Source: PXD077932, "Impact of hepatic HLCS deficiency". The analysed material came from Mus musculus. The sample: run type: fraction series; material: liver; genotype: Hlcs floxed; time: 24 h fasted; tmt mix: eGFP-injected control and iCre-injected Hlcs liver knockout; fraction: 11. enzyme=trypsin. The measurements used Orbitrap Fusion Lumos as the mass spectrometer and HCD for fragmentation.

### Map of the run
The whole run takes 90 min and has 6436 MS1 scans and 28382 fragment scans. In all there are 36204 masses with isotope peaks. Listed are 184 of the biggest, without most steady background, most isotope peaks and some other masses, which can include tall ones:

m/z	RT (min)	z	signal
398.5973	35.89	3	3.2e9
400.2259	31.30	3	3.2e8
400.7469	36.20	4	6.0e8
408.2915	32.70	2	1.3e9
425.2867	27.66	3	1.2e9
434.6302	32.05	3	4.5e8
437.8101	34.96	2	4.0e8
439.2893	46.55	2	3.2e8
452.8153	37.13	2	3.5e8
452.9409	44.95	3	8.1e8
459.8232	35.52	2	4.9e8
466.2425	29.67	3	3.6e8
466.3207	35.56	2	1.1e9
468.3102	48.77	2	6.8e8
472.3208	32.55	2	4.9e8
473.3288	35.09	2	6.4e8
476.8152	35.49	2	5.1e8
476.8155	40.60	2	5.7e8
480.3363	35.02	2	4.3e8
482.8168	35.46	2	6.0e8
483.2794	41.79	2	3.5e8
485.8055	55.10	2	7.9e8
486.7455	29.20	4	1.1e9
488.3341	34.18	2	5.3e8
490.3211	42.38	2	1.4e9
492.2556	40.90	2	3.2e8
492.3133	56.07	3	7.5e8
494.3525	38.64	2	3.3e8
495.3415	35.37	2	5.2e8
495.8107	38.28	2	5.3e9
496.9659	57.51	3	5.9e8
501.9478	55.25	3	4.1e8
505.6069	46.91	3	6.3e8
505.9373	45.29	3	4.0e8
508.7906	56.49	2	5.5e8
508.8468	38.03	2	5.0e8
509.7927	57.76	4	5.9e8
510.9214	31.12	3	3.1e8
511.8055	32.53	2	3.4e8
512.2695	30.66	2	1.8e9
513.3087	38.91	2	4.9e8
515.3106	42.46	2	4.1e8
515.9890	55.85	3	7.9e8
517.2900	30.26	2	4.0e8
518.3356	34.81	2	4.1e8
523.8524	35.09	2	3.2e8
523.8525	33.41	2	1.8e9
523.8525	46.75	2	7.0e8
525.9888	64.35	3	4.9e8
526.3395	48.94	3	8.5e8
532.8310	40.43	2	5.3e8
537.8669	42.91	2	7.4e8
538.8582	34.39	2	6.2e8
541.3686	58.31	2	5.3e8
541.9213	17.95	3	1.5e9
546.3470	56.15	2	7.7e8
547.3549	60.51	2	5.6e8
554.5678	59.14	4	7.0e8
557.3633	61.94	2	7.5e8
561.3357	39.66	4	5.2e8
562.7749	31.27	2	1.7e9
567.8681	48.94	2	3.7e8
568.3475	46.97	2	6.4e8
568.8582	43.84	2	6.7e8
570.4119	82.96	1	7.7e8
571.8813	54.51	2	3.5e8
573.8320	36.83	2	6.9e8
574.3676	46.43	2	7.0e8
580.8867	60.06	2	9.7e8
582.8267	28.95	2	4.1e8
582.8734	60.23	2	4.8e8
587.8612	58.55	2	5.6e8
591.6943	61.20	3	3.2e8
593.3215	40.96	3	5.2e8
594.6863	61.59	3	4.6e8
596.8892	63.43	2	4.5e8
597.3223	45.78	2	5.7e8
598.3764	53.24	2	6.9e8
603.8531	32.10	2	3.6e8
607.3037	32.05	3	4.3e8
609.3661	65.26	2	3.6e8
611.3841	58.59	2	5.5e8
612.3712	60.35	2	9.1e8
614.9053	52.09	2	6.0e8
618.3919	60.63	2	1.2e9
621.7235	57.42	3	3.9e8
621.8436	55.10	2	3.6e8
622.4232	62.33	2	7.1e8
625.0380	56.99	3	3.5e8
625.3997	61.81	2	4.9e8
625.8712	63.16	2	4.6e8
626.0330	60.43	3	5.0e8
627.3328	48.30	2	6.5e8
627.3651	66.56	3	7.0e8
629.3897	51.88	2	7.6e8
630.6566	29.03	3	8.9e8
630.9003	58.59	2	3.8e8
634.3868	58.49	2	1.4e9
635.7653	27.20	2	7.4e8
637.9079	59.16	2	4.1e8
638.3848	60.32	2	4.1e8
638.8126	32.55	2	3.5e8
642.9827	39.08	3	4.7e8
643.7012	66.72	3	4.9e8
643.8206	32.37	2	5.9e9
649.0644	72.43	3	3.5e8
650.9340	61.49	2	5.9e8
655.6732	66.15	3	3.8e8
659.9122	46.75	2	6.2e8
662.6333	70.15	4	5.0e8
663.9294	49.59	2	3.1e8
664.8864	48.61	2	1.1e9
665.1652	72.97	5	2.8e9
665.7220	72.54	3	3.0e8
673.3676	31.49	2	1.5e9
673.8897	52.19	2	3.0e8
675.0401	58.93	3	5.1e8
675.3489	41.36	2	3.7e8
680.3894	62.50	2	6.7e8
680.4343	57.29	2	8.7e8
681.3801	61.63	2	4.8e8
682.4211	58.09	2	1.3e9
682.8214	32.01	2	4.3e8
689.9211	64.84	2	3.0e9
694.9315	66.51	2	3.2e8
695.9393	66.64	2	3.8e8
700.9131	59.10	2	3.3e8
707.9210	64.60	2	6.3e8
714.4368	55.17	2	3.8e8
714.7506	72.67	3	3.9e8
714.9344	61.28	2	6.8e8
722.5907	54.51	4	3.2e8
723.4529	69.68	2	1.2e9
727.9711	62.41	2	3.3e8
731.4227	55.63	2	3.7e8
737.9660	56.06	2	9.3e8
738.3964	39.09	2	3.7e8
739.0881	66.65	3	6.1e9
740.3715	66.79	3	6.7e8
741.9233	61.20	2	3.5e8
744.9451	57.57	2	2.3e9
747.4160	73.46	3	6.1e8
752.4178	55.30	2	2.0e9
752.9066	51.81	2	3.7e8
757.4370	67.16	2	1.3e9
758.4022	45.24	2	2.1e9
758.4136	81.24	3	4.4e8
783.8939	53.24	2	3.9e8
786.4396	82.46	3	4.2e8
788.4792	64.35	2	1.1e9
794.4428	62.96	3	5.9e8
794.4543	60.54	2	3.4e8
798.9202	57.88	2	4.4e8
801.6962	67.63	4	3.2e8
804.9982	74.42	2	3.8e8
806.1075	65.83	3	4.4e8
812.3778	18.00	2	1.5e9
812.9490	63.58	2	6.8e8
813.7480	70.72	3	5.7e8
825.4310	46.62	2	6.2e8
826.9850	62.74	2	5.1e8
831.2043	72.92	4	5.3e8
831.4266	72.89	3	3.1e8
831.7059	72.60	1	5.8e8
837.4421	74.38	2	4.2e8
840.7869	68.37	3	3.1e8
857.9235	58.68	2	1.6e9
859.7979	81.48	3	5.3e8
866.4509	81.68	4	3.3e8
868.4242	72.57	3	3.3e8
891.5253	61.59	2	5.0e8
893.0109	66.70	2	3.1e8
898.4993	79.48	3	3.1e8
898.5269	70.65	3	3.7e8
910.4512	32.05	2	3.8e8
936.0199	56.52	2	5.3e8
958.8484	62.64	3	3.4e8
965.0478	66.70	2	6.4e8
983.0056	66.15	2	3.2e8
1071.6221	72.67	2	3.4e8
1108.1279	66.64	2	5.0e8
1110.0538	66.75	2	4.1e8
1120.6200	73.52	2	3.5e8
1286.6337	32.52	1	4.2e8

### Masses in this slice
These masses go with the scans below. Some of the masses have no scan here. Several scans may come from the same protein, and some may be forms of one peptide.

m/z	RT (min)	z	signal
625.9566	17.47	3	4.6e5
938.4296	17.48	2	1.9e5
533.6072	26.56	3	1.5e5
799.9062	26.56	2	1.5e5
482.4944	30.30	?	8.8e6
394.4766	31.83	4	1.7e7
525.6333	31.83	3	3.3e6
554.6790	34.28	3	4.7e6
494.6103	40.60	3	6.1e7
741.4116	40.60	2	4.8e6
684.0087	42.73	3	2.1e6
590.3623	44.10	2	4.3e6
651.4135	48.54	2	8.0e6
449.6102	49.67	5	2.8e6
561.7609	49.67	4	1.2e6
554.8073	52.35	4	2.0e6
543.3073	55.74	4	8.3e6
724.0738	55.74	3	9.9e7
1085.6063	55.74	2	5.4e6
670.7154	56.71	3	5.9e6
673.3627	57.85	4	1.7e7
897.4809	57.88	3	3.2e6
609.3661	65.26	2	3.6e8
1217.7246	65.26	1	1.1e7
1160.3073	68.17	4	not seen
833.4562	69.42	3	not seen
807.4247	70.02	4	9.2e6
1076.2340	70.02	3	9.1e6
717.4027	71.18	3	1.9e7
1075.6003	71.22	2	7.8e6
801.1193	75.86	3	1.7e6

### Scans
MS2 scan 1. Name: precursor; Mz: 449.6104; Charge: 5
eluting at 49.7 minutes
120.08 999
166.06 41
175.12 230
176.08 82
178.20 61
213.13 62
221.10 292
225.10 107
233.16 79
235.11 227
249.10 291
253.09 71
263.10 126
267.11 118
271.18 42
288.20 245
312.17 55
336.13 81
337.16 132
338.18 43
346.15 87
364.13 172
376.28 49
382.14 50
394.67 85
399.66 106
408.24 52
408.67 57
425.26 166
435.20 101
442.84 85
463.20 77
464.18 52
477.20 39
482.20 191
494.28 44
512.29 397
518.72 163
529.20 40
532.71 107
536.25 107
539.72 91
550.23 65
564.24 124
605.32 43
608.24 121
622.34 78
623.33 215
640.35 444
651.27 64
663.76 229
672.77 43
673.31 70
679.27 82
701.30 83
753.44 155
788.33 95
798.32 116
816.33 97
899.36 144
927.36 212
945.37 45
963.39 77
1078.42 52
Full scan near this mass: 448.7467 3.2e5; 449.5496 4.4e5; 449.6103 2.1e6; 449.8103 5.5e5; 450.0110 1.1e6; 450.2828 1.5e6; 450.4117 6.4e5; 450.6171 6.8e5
Candidates, best first:
- EHDYRDEHFDFIQSHIR	almost certain
Peak annotations: {"120.08": "F immonium", "175.12": "y_1", "213.13": "y_3++", "225.10": "SH internal", "235.11": "FD-CO internal", "249.10": "b_2-H2O", "253.09": "HD internal", "263.10": "FD internal", "267.11": "b_2", "271.18": "y_2-NH3", "288.20": "y_2", "312.17": "y_5-NH3++", "338.18": "SHI internal", "364.13": "b_3-H2O", "382.14": "b_3", "399.66": "b_6-H2O++", "408.24": "y_3-NH3", "408.67": "b_6++", "425.26": "y_3", "435.20": "DYR internal", "464.18": "b_7-H2O++", "494.28": "y_4-H2O", "512.29": "y_4", "529.20": "DEHF internal", "532.71": "b_8-H2O++", "550.23": "DYRD internal", "564.24": "YRDE internal", "622.34": "y_5-H2O", "623.33": "y_5-NH3", "640.35": "y_5", "663.76": "b_10-H2O++", "672.77": "b_10++", "673.31": "a_5", "701.30": "b_5", "753.44": "y_6", "788.33": "a_6", "798.32": "b_6-H2O", "816.33": "b_6", "927.36": "b_7-H2O", "945.37": "b_7"}

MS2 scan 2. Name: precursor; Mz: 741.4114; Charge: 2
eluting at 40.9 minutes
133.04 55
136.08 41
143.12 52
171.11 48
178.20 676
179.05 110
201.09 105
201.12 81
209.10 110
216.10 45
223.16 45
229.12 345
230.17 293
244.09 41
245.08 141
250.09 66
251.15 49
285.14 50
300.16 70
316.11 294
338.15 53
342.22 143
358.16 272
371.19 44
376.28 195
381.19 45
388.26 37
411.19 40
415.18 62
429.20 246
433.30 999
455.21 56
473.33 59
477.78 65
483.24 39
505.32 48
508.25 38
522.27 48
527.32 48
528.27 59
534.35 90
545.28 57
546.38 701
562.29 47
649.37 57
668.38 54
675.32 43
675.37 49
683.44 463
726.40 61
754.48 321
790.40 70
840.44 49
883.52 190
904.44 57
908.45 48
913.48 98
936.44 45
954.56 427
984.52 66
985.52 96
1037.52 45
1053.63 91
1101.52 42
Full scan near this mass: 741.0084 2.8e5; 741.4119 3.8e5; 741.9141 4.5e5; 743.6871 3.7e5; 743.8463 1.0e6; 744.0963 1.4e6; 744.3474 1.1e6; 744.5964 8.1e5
Candidates, best first:
- LDEAVAEAHLGK[TMT6plex]	almost certain
Peak annotations: {"143.12": "AV-CO internal", "171.11": "AV internal", "201.09": "EA internal", "201.12": "a_2", "209.10": "AH internal", "223.16": "HL-CO internal", "229.12": "b_2", "230.17": "cleaved tag", "245.08": "DE internal", "251.15": "HL internal", "300.16": "EAV internal", "316.11": "DEA internal", "338.15": "EAH internal", "358.16": "b_3", "371.19": "EAVA internal", "376.28": "y_1", "411.19": "b_4-H2O", "415.18": "DEAV internal", "429.20": "b_4", "433.30": "y_2", "477.78": "y_7++", "527.32": "y_8++", "528.27": "b_5", "546.38": "y_3", "683.44": "y_4", "754.48": "y_5", "883.52": "y_6", "908.45": "a_9", "936.44": "b_9", "954.56": "y_7", "1053.63": "y_8"}

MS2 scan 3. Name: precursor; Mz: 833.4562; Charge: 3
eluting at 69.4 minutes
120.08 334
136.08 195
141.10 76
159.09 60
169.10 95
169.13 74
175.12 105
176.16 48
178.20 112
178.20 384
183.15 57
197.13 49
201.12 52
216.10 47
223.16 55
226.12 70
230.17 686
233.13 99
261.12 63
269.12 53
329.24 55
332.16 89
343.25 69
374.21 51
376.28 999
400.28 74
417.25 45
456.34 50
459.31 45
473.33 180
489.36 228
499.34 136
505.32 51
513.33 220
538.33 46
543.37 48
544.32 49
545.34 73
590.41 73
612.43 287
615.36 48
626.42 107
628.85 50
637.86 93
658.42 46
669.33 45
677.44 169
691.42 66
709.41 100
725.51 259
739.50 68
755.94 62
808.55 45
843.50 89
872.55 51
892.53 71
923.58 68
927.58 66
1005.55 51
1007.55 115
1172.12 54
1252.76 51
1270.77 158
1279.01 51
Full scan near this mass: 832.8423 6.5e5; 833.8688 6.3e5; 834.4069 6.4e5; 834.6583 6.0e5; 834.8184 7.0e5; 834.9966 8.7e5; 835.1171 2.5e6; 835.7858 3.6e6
Candidates, best first:
- [TMT6plex]-VAVLLM[Oxidation]DTQGAFDSQSTIK[TMT6plex]	almost certain
Peak annotations: {"120.08": "F immonium", "230.17": "cleaved tag", "329.24": "b_1", "376.28": "y_1", "400.28": "b_2", "489.36": "y_2", "499.34": "b_3", "590.41": "y_3", "612.43": "b_4", "677.44": "y_4", "725.51": "b_5", "808.55": "b_6-CH4SO", "872.55": "b_6", "892.53": "y_6", "923.58": "b_7-CH4SO", "1007.55": "y_7"}

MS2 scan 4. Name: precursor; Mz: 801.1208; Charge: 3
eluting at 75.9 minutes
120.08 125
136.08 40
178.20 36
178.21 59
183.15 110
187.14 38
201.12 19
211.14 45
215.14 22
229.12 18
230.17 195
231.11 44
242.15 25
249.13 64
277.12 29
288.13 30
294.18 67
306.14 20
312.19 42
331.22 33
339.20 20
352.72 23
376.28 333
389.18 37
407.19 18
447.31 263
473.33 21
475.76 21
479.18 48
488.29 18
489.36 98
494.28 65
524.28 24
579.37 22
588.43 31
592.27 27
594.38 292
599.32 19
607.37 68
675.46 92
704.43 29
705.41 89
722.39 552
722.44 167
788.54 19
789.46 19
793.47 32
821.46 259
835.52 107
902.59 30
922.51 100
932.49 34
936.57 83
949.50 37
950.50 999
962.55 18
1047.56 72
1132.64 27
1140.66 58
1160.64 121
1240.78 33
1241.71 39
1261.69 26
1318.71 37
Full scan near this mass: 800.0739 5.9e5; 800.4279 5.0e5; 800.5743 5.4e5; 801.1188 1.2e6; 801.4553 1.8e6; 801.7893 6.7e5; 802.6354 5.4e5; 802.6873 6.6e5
Candidates, best first:
- [TMT6plex]-TYLDVEPITGFTLQFAK[TMT6plex]	almost certain
Peak annotations: {"120.08": "F immonium", "136.08": "Y immonium", "183.15": "PI-CO internal", "187.14": "IT-CO internal", "201.12": "LD-CO internal", "211.14": "PI internal", "215.14": "IT internal", "229.12": "LD internal", "230.17": "cleaved tag", "242.15": "LQ internal", "288.13": "TGF-H2O internal", "294.18": "PIT-H2O internal", "306.14": "TGF internal", "312.19": "PIT internal", "331.22": "b_1", "376.28": "y_1", "407.19": "TGFT internal", "447.31": "y_2", "494.28": "b_2", "579.37": "a_3", "594.38": "y_3", "607.37": "b_3", "704.43": "y_4-H2O", "705.41": "y_4-NH3", "722.39": "b_4", "722.44": "y_4", "793.47": "a_5", "821.46": "b_5", "835.52": "y_5", "922.51": "a_6", "932.49": "b_6-H2O", "936.57": "y_6", "950.50": "b_6", "1047.56": "b_7", "1132.64": "a_8", "1140.66": "y_8", "1160.64": "b_8", "1241.71": "y_9", "1261.69": "b_9", "1318.71": "b_10"}

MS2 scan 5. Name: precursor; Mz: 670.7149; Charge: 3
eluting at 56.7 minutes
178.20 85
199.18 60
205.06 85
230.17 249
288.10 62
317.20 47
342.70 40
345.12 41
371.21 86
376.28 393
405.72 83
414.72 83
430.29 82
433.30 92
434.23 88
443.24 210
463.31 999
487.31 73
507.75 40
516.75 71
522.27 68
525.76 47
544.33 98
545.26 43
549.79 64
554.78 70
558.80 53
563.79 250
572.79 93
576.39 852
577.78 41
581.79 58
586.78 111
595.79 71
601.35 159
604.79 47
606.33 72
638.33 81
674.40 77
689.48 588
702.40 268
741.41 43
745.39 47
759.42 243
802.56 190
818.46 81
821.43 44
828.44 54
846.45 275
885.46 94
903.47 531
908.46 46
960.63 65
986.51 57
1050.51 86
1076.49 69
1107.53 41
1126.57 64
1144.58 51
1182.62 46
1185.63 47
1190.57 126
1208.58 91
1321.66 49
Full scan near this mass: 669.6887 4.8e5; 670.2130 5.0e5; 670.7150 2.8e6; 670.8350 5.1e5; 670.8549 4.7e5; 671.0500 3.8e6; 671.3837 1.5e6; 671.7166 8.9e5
Candidates, best first:
- [TMT6plex]-SLGGGTGSGM[Oxidation]GTLLISK[TMT6plex]	almost certain
Peak annotations: {"205.06": "GM[Oxidation] internal", "230.17": "cleaved tag", "317.20": "b_1", "376.28": "y_1", "430.29": "b_2", "463.31": "y_2", "487.31": "b_3", "544.33": "b_4", "576.39": "y_3", "601.35": "b_5", "674.40": "a_6", "689.48": "y_4", "702.40": "b_6", "741.41": "b_7-H2O", "759.42": "b_7", "802.56": "y_5", "818.46": "a_8", "828.44": "b_8-H2O", "846.45": "b_8", "885.46": "b_9-H2O", "903.47": "b_9", "960.63": "y_7", "986.51": "b_10-CH4SO", "1050.51": "b_10", "1107.53": "b_11", "1144.58": "b_12-CH4SO", "1190.57": "b_12-H2O", "1208.58": "b_12", "1321.66": "b_13"}

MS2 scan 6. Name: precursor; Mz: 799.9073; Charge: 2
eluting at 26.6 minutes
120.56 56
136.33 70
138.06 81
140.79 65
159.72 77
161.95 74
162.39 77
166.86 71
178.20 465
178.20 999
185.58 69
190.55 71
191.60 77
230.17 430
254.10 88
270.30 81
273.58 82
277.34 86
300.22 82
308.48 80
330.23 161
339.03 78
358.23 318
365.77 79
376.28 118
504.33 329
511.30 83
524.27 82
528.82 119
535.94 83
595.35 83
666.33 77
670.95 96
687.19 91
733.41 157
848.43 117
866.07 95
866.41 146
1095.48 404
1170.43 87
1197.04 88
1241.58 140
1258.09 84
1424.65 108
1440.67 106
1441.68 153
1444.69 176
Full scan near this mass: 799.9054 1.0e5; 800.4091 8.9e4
Candidates, best first:
- [TMT6plex]-QYTEDNDQK[TMT6plex]	highly likely
Peak annotations: {"230.17": "cleaved tag", "330.23": "a_1", "358.23": "b_1", "376.28": "y_1", "504.33": "y_2", "733.41": "y_4", "848.43": "y_5", "866.41": "b_5", "1095.48": "b_7", "1241.58": "y_8"}

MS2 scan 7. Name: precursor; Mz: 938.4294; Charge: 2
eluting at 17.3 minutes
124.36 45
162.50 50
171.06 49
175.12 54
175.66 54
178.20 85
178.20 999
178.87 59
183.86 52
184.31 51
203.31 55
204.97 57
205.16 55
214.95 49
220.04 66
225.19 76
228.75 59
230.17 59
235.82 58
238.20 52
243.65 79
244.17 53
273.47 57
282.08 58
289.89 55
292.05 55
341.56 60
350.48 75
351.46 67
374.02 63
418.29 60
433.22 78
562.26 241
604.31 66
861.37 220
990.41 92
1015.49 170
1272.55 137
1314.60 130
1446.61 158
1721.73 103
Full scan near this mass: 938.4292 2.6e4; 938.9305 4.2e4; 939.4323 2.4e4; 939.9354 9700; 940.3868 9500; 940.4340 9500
Candidates, best first:
- [TMT6plex]-AESSPNAEPSDEGNSR	highly likely
Peak annotations: {"175.12": "y_1", "230.17": "cleaved tag", "433.22": "y_4", "562.26": "y_5", "604.31": "b_4", "861.37": "y_8", "990.41": "y_9", "1015.49": "b_8", "1272.55": "y_12", "1314.60": "b_11", "1446.61": "y_14"}

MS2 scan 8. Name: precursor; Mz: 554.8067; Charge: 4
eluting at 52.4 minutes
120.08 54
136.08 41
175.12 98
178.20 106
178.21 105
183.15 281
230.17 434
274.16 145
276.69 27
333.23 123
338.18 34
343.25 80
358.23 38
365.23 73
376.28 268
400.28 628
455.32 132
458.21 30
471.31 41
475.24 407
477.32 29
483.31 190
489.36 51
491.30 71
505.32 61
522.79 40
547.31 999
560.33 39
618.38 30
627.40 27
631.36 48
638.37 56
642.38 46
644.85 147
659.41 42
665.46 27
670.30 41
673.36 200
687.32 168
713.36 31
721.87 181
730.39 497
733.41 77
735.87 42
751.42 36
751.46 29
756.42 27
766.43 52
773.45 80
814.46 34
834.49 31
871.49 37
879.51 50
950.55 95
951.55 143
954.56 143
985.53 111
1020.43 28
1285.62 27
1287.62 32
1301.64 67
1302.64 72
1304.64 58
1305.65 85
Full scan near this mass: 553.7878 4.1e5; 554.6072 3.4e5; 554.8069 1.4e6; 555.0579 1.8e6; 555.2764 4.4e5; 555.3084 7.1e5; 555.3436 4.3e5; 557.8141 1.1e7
Candidates, best first:
- [TMT6plex]-LGM[Oxidation]PINGPFK[TMT6plex]PDHYR	almost certain
Peak annotations: {"120.08": "F immonium", "136.08": "Y immonium", "175.12": "y_1", "230.17": "cleaved tag", "338.18": "y_2", "343.25": "b_1", "400.28": "b_2", "455.32": "K[TMT6plex]P internal", "458.21": "y_3-NH3", "475.24": "y_3", "483.31": "b_3-CH4SO", "522.79": "y_6++", "547.31": "b_3", "644.85": "y_8++", "659.41": "GPFK[TMT6plex] internal", "670.30": "y_5-NH3", "673.36": "y_9++", "687.32": "y_5", "721.87": "y_10-NH3++", "730.39": "y_10++", "814.46": "PFK[TMT6plex]PD internal", "871.49": "b_6"}

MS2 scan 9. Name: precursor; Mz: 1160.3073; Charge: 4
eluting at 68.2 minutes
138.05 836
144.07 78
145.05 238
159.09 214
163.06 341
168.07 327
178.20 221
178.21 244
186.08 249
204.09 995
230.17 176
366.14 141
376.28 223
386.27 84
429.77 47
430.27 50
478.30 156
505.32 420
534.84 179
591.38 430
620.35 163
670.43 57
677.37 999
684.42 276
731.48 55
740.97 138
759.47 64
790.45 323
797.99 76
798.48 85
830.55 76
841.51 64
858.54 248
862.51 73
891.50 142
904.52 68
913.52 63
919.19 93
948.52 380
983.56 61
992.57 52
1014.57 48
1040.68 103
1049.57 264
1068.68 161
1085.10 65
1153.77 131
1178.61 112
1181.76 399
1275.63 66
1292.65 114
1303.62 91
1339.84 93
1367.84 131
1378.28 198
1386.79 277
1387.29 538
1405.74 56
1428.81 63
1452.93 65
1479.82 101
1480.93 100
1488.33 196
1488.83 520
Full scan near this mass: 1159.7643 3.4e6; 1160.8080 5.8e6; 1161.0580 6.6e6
Candidates, best first:
- [TMT6plex]-RPYIVPILWLN[Glycan:HexNAc2Hex9]ETGTIGDEK[TMT6plex] as its M+1 isotope	highly likely
Peak annotations: {"138.05": "HexNAc fragment", "144.07": "HexNAc fragment", "159.09": "W immonium", "168.07": "HexNAc-2H2O", "186.08": "HexNAc-H2O", "204.09": "HexNAc", "230.17": "cleaved tag", "366.14": "HexHexNAc", "376.28": "y_1", "386.27": "b_1", "429.77": "b_5++", "430.27": "b_5++ iso1", "478.30": "b_6++", "505.32": "y_2", "534.84": "b_7++", "591.38": "b_8++", "620.35": "y_3", "677.37": "y_4", "684.42": "b_9++", "731.48": "a_4", "740.97": "b_10++", "759.47": "b_4", "790.45": "y_5", "797.99": "b_11++", "798.48": "b_11++ iso1", "830.55": "a_5", "841.51": "b_5-NH3", "858.54": "b_5", "862.51": "b_12++", "891.50": "y_6", "904.52": "b_13-NH3++", "948.52": "y_7", "983.56": "b_15-NH3++", "1040.68": "a_7", "1049.57": "y_8", "1068.68": "b_7", "1153.77": "a_8", "1178.61": "y_9", "1181.76": "b_8", "1275.63": "y_10-NH3", "1292.65": "y_10", "1339.84": "a_9", "1367.84": "b_9", "1386.79": "Y0++", "1387.29": "Y0++ iso1", "1405.74": "y_11", "1452.93": "a_10", "1480.93": "b_10", "1488.33": "Y1++", "1488.83": "Y1++ iso1"}

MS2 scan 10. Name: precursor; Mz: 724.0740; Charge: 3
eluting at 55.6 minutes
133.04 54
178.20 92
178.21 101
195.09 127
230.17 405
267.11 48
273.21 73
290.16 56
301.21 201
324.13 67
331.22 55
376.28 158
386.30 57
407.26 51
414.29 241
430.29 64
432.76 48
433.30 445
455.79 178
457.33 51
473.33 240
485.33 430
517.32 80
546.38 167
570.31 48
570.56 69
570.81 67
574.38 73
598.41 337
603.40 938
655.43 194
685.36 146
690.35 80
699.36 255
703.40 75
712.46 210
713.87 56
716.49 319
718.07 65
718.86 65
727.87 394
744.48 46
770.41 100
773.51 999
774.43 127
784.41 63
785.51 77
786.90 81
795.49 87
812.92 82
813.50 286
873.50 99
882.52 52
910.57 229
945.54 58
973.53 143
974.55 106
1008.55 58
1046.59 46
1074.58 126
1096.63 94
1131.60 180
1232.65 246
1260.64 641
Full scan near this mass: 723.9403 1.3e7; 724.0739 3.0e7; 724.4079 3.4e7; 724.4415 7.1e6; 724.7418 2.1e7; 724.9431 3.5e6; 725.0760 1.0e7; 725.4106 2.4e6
Candidates, best first:
- [TMT6plex]-ALALGGTC[Carbamidomethyl]TGEHGIGLGK[TMT6plex]	almost certain
Peak annotations: {"133.04": "C(cam) immonium", "195.09": "HG internal", "230.17": "cleaved tag", "267.11": "EH internal", "273.21": "a_1", "301.21": "b_1", "324.13": "GEH internal", "376.28": "y_1", "386.30": "a_2", "414.29": "b_2", "433.30": "y_2", "455.79": "y_7++", "457.33": "a_3", "485.33": "b_3", "546.38": "y_3", "598.41": "b_4", "603.40": "y_4", "655.43": "b_5", "690.35": "b_12-H2O++", "699.36": "b_12++", "712.46": "b_6", "716.49": "y_5", "718.07": "prec-H2O+++", "718.86": "b_13-H2O++", "727.87": "b_13++", "773.51": "y_6", "784.41": "b_14++", "785.51": "a_7", "786.90": "y_14++", "795.49": "b_7-H2O", "812.92": "b_15++", "813.50": "b_7", "910.57": "y_7", "945.54": "a_8", "973.53": "b_8", "1046.59": "a_9", "1074.58": "b_9", "1096.63": "y_9", "1131.60": "b_10", "1232.65": "a_11", "1260.64": "b_11"}
Apparently also in the isolation window: [TMT6plex]-TVSWAVTPK[TMT6plex] [z=2] - b_2 430.29, y_2 473.33, b_3 517.32, y_3 574.38, b_4 703.40, y_5 744.48, b_5 774.43, b_6 873.50, b_7 974.55

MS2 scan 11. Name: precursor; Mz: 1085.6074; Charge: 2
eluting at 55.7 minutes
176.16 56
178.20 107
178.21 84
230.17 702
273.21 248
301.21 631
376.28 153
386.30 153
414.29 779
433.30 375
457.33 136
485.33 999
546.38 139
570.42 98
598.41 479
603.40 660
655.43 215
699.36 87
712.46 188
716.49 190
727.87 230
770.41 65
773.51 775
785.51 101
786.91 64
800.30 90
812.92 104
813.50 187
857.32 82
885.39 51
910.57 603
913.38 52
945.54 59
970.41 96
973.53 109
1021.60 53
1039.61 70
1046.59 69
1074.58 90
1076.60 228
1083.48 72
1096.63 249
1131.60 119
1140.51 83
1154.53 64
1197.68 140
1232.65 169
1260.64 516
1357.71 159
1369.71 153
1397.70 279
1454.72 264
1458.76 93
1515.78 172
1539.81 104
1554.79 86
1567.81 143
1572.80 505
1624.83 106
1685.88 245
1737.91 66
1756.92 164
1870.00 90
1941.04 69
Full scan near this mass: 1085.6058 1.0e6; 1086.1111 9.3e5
The same neutral mass as scan 10, in a different charge state and at about the same time. The peaks in common include that scan's y_2, y_3, y_4, y_5, y_6, y_7, y_9 and y_14++.
Candidates, best first:
- [TMT6plex]-ALALGGTC[Carbamidomethyl]TGEHGIGLGK[TMT6plex]	almost certain
Peak annotations: {"230.17": "cleaved tag", "273.21": "a_1", "301.21": "b_1", "376.28": "y_1", "386.30": "a_2", "414.29": "b_2", "433.30": "y_2", "457.33": "a_3", "485.33": "b_3", "546.38": "y_3", "570.42": "a_4", "598.41": "b_4", "603.40": "y_4", "655.43": "b_5", "699.36": "b_12++", "712.46": "b_6", "716.49": "y_5", "727.87": "b_13++", "773.51": "y_6", "785.51": "a_7", "786.91": "y_14++", "812.92": "b_15++", "813.50": "b_7", "910.57": "y_7", "945.54": "a_8", "973.53": "b_8", "1021.60": "y_8-H2O", "1039.61": "y_8", "1046.59": "a_9", "1074.58": "b_9", "1076.60": "prec-H2O++", "1096.63": "y_9", "1131.60": "b_10", "1197.68": "y_10", "1232.65": "a_11", "1260.64": "b_11", "1357.71": "y_11", "1369.71": "a_12", "1397.70": "b_12", "1454.72": "b_13", "1458.76": "y_12", "1515.78": "y_13", "1539.81": "a_14", "1554.79": "y_14-H2O", "1567.81": "b_14", "1572.80": "y_14", "1624.83": "b_15", "1685.88": "y_15", "1737.91": "b_16", "1756.92": "y_16", "1870.00": "y_17"}

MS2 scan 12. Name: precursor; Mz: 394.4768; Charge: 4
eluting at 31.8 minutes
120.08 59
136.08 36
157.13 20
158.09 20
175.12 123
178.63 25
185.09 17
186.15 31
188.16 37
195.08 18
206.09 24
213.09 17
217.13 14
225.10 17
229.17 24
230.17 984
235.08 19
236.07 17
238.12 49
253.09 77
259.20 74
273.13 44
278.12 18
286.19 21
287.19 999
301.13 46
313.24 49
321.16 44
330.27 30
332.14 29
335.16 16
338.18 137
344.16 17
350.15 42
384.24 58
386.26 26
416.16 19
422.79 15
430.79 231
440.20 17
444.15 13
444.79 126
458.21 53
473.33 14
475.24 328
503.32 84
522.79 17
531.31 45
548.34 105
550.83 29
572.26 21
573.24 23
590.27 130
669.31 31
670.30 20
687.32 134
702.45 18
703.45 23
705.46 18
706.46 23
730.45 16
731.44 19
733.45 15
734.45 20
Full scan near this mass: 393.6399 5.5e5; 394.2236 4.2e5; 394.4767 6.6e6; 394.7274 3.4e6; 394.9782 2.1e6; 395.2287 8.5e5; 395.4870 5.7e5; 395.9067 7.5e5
Against scan 8, the neutral mass is about 641.32 Da lighter. Shared peaks include that scan's y_1, y_2, y_3, y_5 and y_6++.
Candidates, best first:
- [TMT6plex]-GPFK[TMT6plex]PDHYR	almost certain
Peak annotations: {"120.08": "F immonium", "136.08": "Y immonium", "158.09": "y_1-NH3", "175.12": "y_1", "185.09": "PD-CO internal", "213.09": "PD internal", "225.10": "DH-CO internal", "230.17": "cleaved tag", "238.12": "y_3++", "253.09": "DH internal", "259.20": "a_1", "273.13": "HY-CO internal", "287.19": "b_1", "301.13": "HY internal", "321.16": "y_2-NH3", "335.16": "y_5-H2O++", "338.18": "y_2", "344.16": "y_5++", "350.15": "PDH internal", "384.24": "b_2", "416.16": "DHY internal", "444.79": "b_4++", "458.21": "y_3-NH3", "475.24": "y_3", "503.32": "a_3", "522.79": "y_6++", "531.31": "b_3", "550.83": "b_6++", "572.26": "y_4-H2O", "573.24": "y_4-NH3", "590.27": "y_4", "669.31": "y_5-H2O", "670.30": "y_5-NH3", "687.32": "y_5"}

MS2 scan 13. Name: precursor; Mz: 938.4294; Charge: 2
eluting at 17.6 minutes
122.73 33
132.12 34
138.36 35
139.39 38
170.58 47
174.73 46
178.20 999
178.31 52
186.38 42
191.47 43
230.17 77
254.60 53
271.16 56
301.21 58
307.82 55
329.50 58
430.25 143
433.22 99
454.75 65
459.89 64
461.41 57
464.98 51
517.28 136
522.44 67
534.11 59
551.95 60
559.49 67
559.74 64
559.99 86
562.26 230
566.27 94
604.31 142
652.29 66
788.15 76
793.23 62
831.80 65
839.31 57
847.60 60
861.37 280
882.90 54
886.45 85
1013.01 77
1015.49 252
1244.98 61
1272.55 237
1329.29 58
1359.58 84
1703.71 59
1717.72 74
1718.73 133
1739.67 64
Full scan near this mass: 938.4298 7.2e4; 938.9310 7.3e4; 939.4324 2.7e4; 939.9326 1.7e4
Same precursor as scan 7 and at about the same time. The peaks in common include that scan's b_4, b_8, y_4, y_5, y_8 and y_12.
Candidates, best first:
- [TMT6plex]-AESSPNAEPSDEGNSR	almost certain
Peak annotations: {"230.17": "cleaved tag", "301.21": "b_1", "430.25": "b_2", "433.22": "y_4", "517.28": "b_3", "562.26": "y_5", "604.31": "b_4", "861.37": "y_8", "886.45": "b_7", "1015.49": "b_8", "1272.55": "y_12", "1359.58": "y_13"}

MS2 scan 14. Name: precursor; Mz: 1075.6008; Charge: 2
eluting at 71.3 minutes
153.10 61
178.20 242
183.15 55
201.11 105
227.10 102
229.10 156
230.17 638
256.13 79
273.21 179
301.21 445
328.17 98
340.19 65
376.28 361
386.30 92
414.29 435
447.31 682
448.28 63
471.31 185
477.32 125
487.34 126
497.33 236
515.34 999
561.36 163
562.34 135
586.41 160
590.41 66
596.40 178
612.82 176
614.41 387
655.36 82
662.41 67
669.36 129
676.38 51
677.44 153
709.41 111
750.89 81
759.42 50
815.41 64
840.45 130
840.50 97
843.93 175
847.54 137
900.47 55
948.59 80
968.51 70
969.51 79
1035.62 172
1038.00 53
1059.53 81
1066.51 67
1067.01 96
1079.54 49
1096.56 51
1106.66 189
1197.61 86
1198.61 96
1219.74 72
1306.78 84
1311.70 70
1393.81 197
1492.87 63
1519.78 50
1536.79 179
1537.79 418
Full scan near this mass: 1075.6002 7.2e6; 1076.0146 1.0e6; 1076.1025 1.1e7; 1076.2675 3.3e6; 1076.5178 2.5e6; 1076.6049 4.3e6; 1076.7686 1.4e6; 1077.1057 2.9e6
Candidates, best first:
- [TMT6plex]-ALTVPELTQQMFDAK[TMT6plex]	almost certain
Peak annotations: {"227.10": "PE internal", "230.17": "cleaved tag", "273.21": "a_1", "301.21": "b_1", "340.19": "PEL internal", "376.28": "y_1", "386.30": "a_2", "414.29": "b_2", "447.31": "y_2", "487.34": "a_3", "497.33": "b_3-H2O", "515.34": "b_3", "562.34": "y_3", "586.41": "a_4", "596.40": "b_4-H2O", "614.41": "b_4", "709.41": "y_4", "840.45": "y_5", "840.50": "b_6", "968.51": "y_6", "969.51": "y_6 iso1", "1079.54": "y_7-NH3", "1096.56": "y_7", "1197.61": "y_8", "1198.61": "y_8 iso1", "1519.78": "y_11-NH3", "1536.79": "y_11"}

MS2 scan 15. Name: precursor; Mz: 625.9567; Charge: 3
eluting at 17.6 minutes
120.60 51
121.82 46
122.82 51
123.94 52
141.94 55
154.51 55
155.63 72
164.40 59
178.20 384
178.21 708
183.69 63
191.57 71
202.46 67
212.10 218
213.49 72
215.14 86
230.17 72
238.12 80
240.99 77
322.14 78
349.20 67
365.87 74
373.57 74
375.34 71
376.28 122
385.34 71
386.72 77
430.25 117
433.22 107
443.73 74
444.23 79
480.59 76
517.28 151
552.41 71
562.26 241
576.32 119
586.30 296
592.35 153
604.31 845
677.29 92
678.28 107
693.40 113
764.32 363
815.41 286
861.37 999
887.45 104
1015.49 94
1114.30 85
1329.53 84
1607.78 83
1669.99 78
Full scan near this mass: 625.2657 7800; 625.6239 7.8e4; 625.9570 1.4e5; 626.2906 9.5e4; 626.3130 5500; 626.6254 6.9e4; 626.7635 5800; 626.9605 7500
Same neutral mass as scan 7, at another charge and at about the same time. The peaks in common include that scan's b_4, b_8, y_4, y_5 and y_8.
Candidates, best first:
- [TMT6plex]-AESSPNAEPSDEGNSR	almost certain
Peak annotations: {"212.10": "PN internal", "230.17": "cleaved tag", "430.25": "b_2", "433.22": "y_4", "517.28": "b_3", "562.26": "y_5", "576.32": "a_4", "586.30": "b_4-H2O", "604.31": "b_4", "677.29": "y_6", "764.32": "y_7", "815.41": "b_6", "861.37": "y_8", "1015.49": "b_8"}

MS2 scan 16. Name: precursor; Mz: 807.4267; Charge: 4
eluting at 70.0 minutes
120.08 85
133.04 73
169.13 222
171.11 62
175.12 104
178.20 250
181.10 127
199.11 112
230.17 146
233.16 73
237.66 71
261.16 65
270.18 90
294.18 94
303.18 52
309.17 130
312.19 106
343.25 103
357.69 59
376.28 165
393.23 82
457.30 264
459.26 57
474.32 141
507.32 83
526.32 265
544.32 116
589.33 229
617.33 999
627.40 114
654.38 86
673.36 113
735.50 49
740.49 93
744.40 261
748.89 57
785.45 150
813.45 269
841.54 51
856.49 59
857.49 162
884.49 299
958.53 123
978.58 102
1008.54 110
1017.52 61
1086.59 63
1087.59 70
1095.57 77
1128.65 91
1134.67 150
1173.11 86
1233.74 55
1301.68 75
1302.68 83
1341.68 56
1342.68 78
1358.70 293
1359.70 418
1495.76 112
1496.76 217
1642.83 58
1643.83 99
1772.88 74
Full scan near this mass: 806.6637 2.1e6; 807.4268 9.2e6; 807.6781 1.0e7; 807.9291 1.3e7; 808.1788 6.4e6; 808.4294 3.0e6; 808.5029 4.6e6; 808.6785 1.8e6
Candidates, best first:
- [TMT6plex]-LNC[Carbamidomethyl]PVAPTLFLEFHGSQQTLAEQLQR	almost certain
Peak annotations: {"120.08": "F immonium", "133.04": "C(cam) immonium", "171.11": "VA internal", "175.12": "y_1", "181.10": "PT-H2O internal", "199.11": "PT internal", "230.17": "cleaved tag", "233.16": "LF-CO internal", "261.16": "LF internal", "294.18": "PTL-H2O internal", "303.18": "y_2", "312.19": "PTL internal", "343.25": "b_1", "457.30": "b_2", "459.26": "PTLF internal", "544.32": "y_4", "589.33": "a_3", "617.33": "b_3", "673.36": "y_5", "744.40": "y_6", "785.45": "a_5", "813.45": "b_5", "856.49": "a_6", "857.49": "y_7", "884.49": "b_6", "958.53": "y_8", "1086.59": "y_9", "1087.59": "y_9 iso1", "1301.68": "y_11", "1302.68": "y_11 iso1", "1341.68": "y_12-NH3", "1342.68": "y_12-NH3 iso1", "1358.70": "y_12", "1359.70": "y_12 iso1", "1495.76": "y_13", "1642.83": "y_14", "1643.83": "y_14 iso1"}

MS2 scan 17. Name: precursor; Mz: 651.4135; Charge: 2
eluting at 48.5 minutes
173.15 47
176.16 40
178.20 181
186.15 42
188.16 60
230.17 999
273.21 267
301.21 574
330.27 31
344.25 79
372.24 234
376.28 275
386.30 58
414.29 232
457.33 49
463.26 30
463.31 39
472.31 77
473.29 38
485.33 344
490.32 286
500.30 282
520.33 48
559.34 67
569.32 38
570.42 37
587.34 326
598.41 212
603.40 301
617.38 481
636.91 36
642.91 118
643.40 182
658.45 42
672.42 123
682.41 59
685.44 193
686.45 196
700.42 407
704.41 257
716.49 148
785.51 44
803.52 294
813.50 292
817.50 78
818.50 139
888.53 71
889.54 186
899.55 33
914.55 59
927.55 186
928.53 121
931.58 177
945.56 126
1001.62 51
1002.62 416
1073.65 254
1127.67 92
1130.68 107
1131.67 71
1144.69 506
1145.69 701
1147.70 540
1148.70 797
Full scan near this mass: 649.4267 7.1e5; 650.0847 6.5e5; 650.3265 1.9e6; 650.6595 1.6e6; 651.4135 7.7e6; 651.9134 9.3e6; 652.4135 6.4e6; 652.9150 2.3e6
Candidates, best first:
- [TMT6plex]-ALALSPGSK[TMT6plex]	almost certain
Peak annotations: {"230.17": "cleaved tag", "273.21": "a_1", "301.21": "b_1", "376.28": "y_1", "386.30": "a_2", "414.29": "b_2", "457.33": "a_3", "463.31": "y_2", "485.33": "b_3", "520.33": "y_3", "570.42": "a_4", "598.41": "b_4", "617.38": "y_4", "685.44": "b_5", "704.41": "y_5", "817.50": "y_6", "888.53": "y_7", "1001.62": "y_8"}

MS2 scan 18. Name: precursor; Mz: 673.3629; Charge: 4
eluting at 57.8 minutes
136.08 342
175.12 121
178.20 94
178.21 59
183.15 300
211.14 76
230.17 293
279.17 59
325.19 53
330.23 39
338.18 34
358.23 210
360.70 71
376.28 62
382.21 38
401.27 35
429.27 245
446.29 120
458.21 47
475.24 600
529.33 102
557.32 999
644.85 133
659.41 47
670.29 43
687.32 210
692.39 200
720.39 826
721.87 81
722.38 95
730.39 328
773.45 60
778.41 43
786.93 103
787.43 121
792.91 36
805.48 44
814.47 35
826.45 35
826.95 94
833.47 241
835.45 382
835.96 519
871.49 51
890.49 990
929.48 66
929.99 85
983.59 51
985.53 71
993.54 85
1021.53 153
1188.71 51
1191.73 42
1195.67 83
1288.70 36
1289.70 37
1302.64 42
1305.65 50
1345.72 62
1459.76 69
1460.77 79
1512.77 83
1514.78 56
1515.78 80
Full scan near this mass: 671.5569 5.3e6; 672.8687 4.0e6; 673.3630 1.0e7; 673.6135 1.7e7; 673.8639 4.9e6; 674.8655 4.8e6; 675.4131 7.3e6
Compared with scan 12, the neutral mass is about 1115.54 Da heavier. Recurring here: that scan's y_1, y_2, y_3 and y_5.
Candidates, best first:
- [TMT6plex]-QAQYLGMPINGPFK[TMT6plex]PDHYR	almost certain
Peak annotations: {"136.08": "Y immonium", "175.12": "y_1", "183.15": "PI-CO internal", "211.14": "PI internal", "230.17": "cleaved tag", "325.19": "PIN internal", "330.23": "a_1", "338.18": "y_2", "358.23": "b_1", "382.21": "PING internal", "401.27": "a_2", "429.27": "b_2", "458.21": "y_3-NH3", "475.24": "y_3", "529.33": "a_3", "557.32": "b_3", "644.85": "y_8++", "659.41": "GPFK[TMT6plex] internal", "670.29": "y_5-NH3", "687.32": "y_5", "692.39": "a_4", "720.39": "b_4", "721.87": "y_10-NH3++", "722.38": "y_10-NH3++ iso1", "730.39": "y_10++", "786.93": "y_11++", "787.43": "y_11++ iso1", "805.48": "a_5", "814.47": "PFK[TMT6plex]PD internal", "826.45": "y_12-H2O++", "826.95": "y_12-NH3++", "833.47": "b_5", "835.45": "y_12++", "835.96": "y_12++ iso1", "890.49": "b_6", "929.48": "y_14++", "929.99": "y_14++ iso1", "993.54": "a_7", "1021.53": "b_7", "1288.70": "y_8", "1289.70": "y_8 iso1", "1345.72": "b_10", "1459.76": "y_10", "1460.77": "y_10 iso1"}

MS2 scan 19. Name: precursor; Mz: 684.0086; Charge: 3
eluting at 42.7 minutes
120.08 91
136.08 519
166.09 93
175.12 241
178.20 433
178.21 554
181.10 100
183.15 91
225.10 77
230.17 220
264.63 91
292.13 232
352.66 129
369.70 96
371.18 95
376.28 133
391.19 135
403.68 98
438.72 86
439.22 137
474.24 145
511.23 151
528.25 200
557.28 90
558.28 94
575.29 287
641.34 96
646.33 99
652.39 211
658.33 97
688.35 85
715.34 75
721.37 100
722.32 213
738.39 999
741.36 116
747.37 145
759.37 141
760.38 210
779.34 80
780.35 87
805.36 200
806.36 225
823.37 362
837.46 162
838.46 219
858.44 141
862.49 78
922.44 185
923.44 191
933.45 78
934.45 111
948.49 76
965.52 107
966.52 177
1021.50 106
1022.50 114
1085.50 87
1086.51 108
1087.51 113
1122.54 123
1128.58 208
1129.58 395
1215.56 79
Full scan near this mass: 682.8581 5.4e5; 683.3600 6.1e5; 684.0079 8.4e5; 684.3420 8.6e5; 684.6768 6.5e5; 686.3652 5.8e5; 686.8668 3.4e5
Candidates, best first:
- [TMT6plex]-DETM[Oxidation]TVYQVPIHSER	almost certain
Peak annotations: {"136.08": "Y immonium", "175.12": "y_1", "225.10": "HS internal", "230.17": "cleaved tag", "264.63": "y_4++", "292.13": "YQ internal", "369.70": "y_6++", "391.19": "y_3", "474.24": "b_2", "511.23": "y_4-NH3", "528.25": "y_4", "557.28": "b_3-H2O", "575.29": "b_3", "641.34": "y_5", "658.33": "b_4-CH4SO", "721.37": "y_6-NH3", "722.32": "b_4", "738.39": "y_6", "759.37": "b_5-CH4SO", "805.36": "b_5-H2O", "823.37": "b_5", "837.46": "y_7", "858.44": "b_6-CH4SO", "922.44": "b_6", "923.44": "b_6 iso1", "948.49": "y_8-NH3", "965.52": "y_8", "1021.50": "b_7-CH4SO", "1022.50": "b_7-CH4SO iso1", "1085.50": "b_7", "1086.51": "b_7 iso1", "1087.51": "b_7 iso2", "1128.58": "y_9"}

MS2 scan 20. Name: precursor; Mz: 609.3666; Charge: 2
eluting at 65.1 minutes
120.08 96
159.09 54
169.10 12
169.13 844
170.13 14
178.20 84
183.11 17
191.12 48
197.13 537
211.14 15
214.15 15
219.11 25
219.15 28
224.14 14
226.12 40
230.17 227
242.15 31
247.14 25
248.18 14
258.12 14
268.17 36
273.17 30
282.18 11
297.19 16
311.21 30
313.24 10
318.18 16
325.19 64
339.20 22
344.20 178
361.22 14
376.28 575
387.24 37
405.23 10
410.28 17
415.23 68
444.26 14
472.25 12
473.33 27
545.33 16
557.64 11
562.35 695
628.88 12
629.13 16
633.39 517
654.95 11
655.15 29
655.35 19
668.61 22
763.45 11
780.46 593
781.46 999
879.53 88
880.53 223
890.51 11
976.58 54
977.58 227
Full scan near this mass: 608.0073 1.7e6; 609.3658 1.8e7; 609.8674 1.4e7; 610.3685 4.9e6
Candidates, best first:
- AGIPVFAWK[TMT6plex]	almost certain
Peak annotations: {"120.08": "F immonium", "159.09": "W immonium", "169.13": "PV-CO internal", "191.12": "FA-CO internal", "197.13": "PV internal", "211.14": "IP internal", "214.15": "a_3", "219.11": "FA internal", "219.15": "VF-CO internal", "224.14": "b_3-H2O", "230.17": "cleaved tag", "242.15": "b_3", "247.14": "VF internal", "258.12": "AW internal", "268.17": "GIP internal", "311.21": "a_4", "318.18": "VFA internal", "339.20": "b_4", "344.20": "PVF internal", "376.28": "y_1", "415.23": "PVFA internal", "562.35": "y_2", "633.39": "y_3", "780.46": "y_4", "879.53": "y_5", "976.58": "y_6"}

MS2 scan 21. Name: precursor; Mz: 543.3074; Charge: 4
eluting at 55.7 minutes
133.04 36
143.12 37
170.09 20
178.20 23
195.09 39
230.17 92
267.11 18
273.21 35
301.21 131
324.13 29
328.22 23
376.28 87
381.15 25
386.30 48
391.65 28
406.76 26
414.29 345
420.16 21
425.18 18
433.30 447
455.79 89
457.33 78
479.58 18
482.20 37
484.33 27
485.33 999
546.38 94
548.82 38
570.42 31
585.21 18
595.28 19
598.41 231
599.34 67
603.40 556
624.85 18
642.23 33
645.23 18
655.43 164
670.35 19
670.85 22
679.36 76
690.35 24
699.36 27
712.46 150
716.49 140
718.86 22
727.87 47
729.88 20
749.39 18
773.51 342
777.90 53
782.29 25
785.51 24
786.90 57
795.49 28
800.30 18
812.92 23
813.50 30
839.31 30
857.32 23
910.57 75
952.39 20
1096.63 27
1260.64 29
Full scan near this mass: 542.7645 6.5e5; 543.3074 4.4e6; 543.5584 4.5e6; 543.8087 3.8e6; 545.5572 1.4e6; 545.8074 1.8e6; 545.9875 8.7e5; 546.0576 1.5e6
The same neutral mass as scan 11, in a different charge state and at about the same time. Shared peaks include that scan's y_2, y_3, y_4, y_5, y_6, y_7, y_9 and y_14++.
Candidates, best first:
- [TMT6plex]-ALALGGTC[Carbamidomethyl]TGEHGIGLGK[TMT6plex]	almost certain
Peak annotations: {"133.04": "C(cam) immonium", "195.09": "HG internal", "230.17": "cleaved tag", "267.11": "EH internal", "273.21": "a_1", "301.21": "b_1", "324.13": "GEH internal", "376.28": "y_1", "381.15": "GEHG internal", "386.30": "a_2", "414.29": "b_2", "420.16": "GTC[Carbamidomethyl]T internal", "425.18": "TGEH internal", "433.30": "y_2", "455.79": "y_7++", "457.33": "a_3", "485.33": "b_3", "546.38": "y_3", "548.82": "y_9++", "570.42": "a_4", "598.41": "b_4", "599.34": "y_10++", "603.40": "y_4", "655.43": "b_5", "670.35": "y_11-H2O++", "670.85": "y_11-NH3++", "679.36": "y_11++", "690.35": "b_12-H2O++", "699.36": "b_12++", "712.46": "b_6", "716.49": "y_5", "718.86": "b_13-H2O++", "727.87": "b_13++", "729.88": "y_12++", "749.39": "y_13-H2O++", "773.51": "y_6", "777.90": "y_14-H2O++", "785.51": "a_7", "786.90": "y_14++", "795.49": "b_7-H2O", "812.92": "b_15++", "813.50": "b_7", "910.57": "y_7", "1096.63": "y_9", "1260.64": "b_11"}

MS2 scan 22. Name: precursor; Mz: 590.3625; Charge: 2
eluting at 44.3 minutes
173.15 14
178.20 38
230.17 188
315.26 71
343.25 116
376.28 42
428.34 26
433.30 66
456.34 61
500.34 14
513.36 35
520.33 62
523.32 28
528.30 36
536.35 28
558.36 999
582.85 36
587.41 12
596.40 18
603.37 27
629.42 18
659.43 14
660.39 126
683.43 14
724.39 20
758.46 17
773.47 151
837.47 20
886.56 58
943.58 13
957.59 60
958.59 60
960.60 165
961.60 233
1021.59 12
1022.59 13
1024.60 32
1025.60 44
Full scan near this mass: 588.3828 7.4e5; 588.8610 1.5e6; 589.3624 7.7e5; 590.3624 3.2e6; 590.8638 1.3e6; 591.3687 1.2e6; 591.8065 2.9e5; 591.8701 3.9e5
Candidates, best first:
- [TMT6plex]-LLGM[Oxidation]SGK[TMT6plex]	almost certain
Peak annotations: {"230.17": "cleaved tag", "315.26": "a_1", "343.25": "b_1", "376.28": "y_1", "428.34": "a_2", "433.30": "y_2", "456.34": "b_2", "513.36": "b_3", "520.33": "y_3", "558.36": "prec-CH4SO++", "596.40": "b_4-CH4SO", "603.37": "y_4-CH4SO", "660.39": "y_5-CH4SO", "683.43": "b_5-CH4SO", "724.39": "y_5", "773.47": "y_6-CH4SO", "837.47": "y_6"}

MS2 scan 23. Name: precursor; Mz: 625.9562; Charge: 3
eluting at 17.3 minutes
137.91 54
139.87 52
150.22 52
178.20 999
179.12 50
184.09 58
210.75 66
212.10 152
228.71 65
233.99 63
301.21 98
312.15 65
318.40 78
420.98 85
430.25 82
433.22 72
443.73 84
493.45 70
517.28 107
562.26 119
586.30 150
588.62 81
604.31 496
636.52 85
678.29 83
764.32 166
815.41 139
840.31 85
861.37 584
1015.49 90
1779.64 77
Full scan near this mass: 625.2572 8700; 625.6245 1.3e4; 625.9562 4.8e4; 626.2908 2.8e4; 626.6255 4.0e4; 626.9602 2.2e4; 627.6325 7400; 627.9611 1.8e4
The same precursor as scan 15 and at about the same time. Recurring here: scan 15's b_3, b_4, b_6, b_8, y_4, y_5, y_7 and y_8.
Candidates, best first:
- [TMT6plex]-AESSPNAEPSDEGNSR	almost certain
Peak annotations: {"212.10": "PN internal", "301.21": "b_1", "430.25": "b_2", "433.22": "y_4", "517.28": "b_3", "562.26": "y_5", "586.30": "b_4-H2O", "604.31": "b_4", "764.32": "y_7", "815.41": "b_6", "861.37": "y_8", "1015.49": "b_8"}

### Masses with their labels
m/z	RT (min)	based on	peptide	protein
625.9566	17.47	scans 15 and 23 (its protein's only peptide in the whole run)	[TMT6plex]-AESSPNAEPSDEGNSR	Sparcl1 (rests on one peptide)
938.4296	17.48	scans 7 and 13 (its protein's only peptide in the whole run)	[TMT6plex]-AESSPNAEPSDEGNSR	Sparcl1 (rests on one peptide)
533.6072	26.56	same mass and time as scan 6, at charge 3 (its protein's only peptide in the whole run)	[TMT6plex]-QYTEDNDQK[TMT6plex]	Mios (rests on one peptide)
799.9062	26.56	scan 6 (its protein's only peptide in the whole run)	[TMT6plex]-QYTEDNDQK[TMT6plex]	Mios (rests on one peptide)
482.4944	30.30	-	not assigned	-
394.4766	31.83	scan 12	[TMT6plex]-GPFK[TMT6plex]PDHYR	Ahcy
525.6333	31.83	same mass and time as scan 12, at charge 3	[TMT6plex]-GPFK[TMT6plex]PDHYR	Ahcy
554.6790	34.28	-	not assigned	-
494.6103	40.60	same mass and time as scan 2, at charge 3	LDEAVAEAHLGK[TMT6plex]	Ahcy
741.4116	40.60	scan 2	LDEAVAEAHLGK[TMT6plex]	Ahcy
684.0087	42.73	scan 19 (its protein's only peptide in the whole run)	[TMT6plex]-DETM[Oxidation]TVYQVPIHSER	Elac2 (rests on one peptide)
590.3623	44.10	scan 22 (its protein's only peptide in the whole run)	[TMT6plex]-LLGM[Oxidation]SGK[TMT6plex]	Npm1 (rests on one peptide)
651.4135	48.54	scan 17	[TMT6plex]-ALALSPGSK[TMT6plex]	Ldhd
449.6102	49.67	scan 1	EHDYRDEHFDFIQSHIR	Dync1li1
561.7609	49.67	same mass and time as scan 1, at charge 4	EHDYRDEHFDFIQSHIR	Dync1li1
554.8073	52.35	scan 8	[TMT6plex]-LGM[Oxidation]PINGPFK[TMT6plex]PDHYR	Ahcy
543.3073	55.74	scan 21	[TMT6plex]-ALALGGTC[Carbamidomethyl]TGEHGIGLGK[TMT6plex]	Ldhd
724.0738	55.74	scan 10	[TMT6plex]-ALALGGTC[Carbamidomethyl]TGEHGIGLGK[TMT6plex]	Ldhd
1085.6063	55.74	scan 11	[TMT6plex]-ALALGGTC[Carbamidomethyl]TGEHGIGLGK[TMT6plex]	Ldhd
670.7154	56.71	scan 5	[TMT6plex]-SLGGGTGSGM[Oxidation]GTLLISK[TMT6plex]	Tubb4b (or a close relative)
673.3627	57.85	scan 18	[TMT6plex]-QAQYLGMPINGPFK[TMT6plex]PDHYR	Ahcy
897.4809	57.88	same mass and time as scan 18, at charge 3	[TMT6plex]-QAQYLGMPINGPFK[TMT6plex]PDHYR	Ahcy
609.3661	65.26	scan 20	AGIPVFAWK[TMT6plex]	Ahcy
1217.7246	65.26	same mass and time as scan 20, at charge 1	AGIPVFAWK[TMT6plex]	Ahcy
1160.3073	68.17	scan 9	[TMT6plex]-RPYIVPILWLN[Glycan:HexNAc2Hex9]ETGTIGDEK[TMT6plex] as its M+1 isotope	Cd36
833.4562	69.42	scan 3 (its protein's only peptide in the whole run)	[TMT6plex]-VAVLLM[Oxidation]DTQGAFDSQSTIK[TMT6plex]	Atl2 (rests on one peptide)
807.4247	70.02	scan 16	[TMT6plex]-LNC[Carbamidomethyl]PVAPTLFLEFHGSQQTLAEQLQR	Ldhd
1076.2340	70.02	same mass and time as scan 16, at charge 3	[TMT6plex]-LNC[Carbamidomethyl]PVAPTLFLEFHGSQQTLAEQLQR	Ldhd
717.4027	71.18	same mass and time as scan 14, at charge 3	[TMT6plex]-ALTVPELTQQMFDAK[TMT6plex]	Tubb4b (or a close relative)
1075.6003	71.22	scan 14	[TMT6plex]-ALTVPELTQQMFDAK[TMT6plex]	Tubb4b (or a close relative)
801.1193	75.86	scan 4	[TMT6plex]-TYLDVEPITGFTLQFAK[TMT6plex]	Cd36

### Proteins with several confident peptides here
- Scans 2, 8, 12, 18 and 20: 5 peptides of Adenosylhomocysteinase (Ahcy, P50247). These scans cover residues 95-103, 390-401 and 413-431 of its 432 residues.
- Scans 4 and 9: 2 peptides of Platelet glycoprotein 4 (Cd36, Q08857). These scans cover residues 369-385 and 407-426 of its 472 residues.
- Scans 5 and 14: 2 peptides of Tubulin beta-4B chain (Tubb4b, P68372). These scans cover residues 138-154 and 283-297 of its 445 residues. Each could also come from a close relative.
- Scans 10, 11, 16, 17 and 21: 3 peptides of Probable D-lactate dehydrogenase, mitochondrial (Ldhd, Q7TNG8). These scans cover residues 293-318, 354-362 and 432-449 of its 484 residues.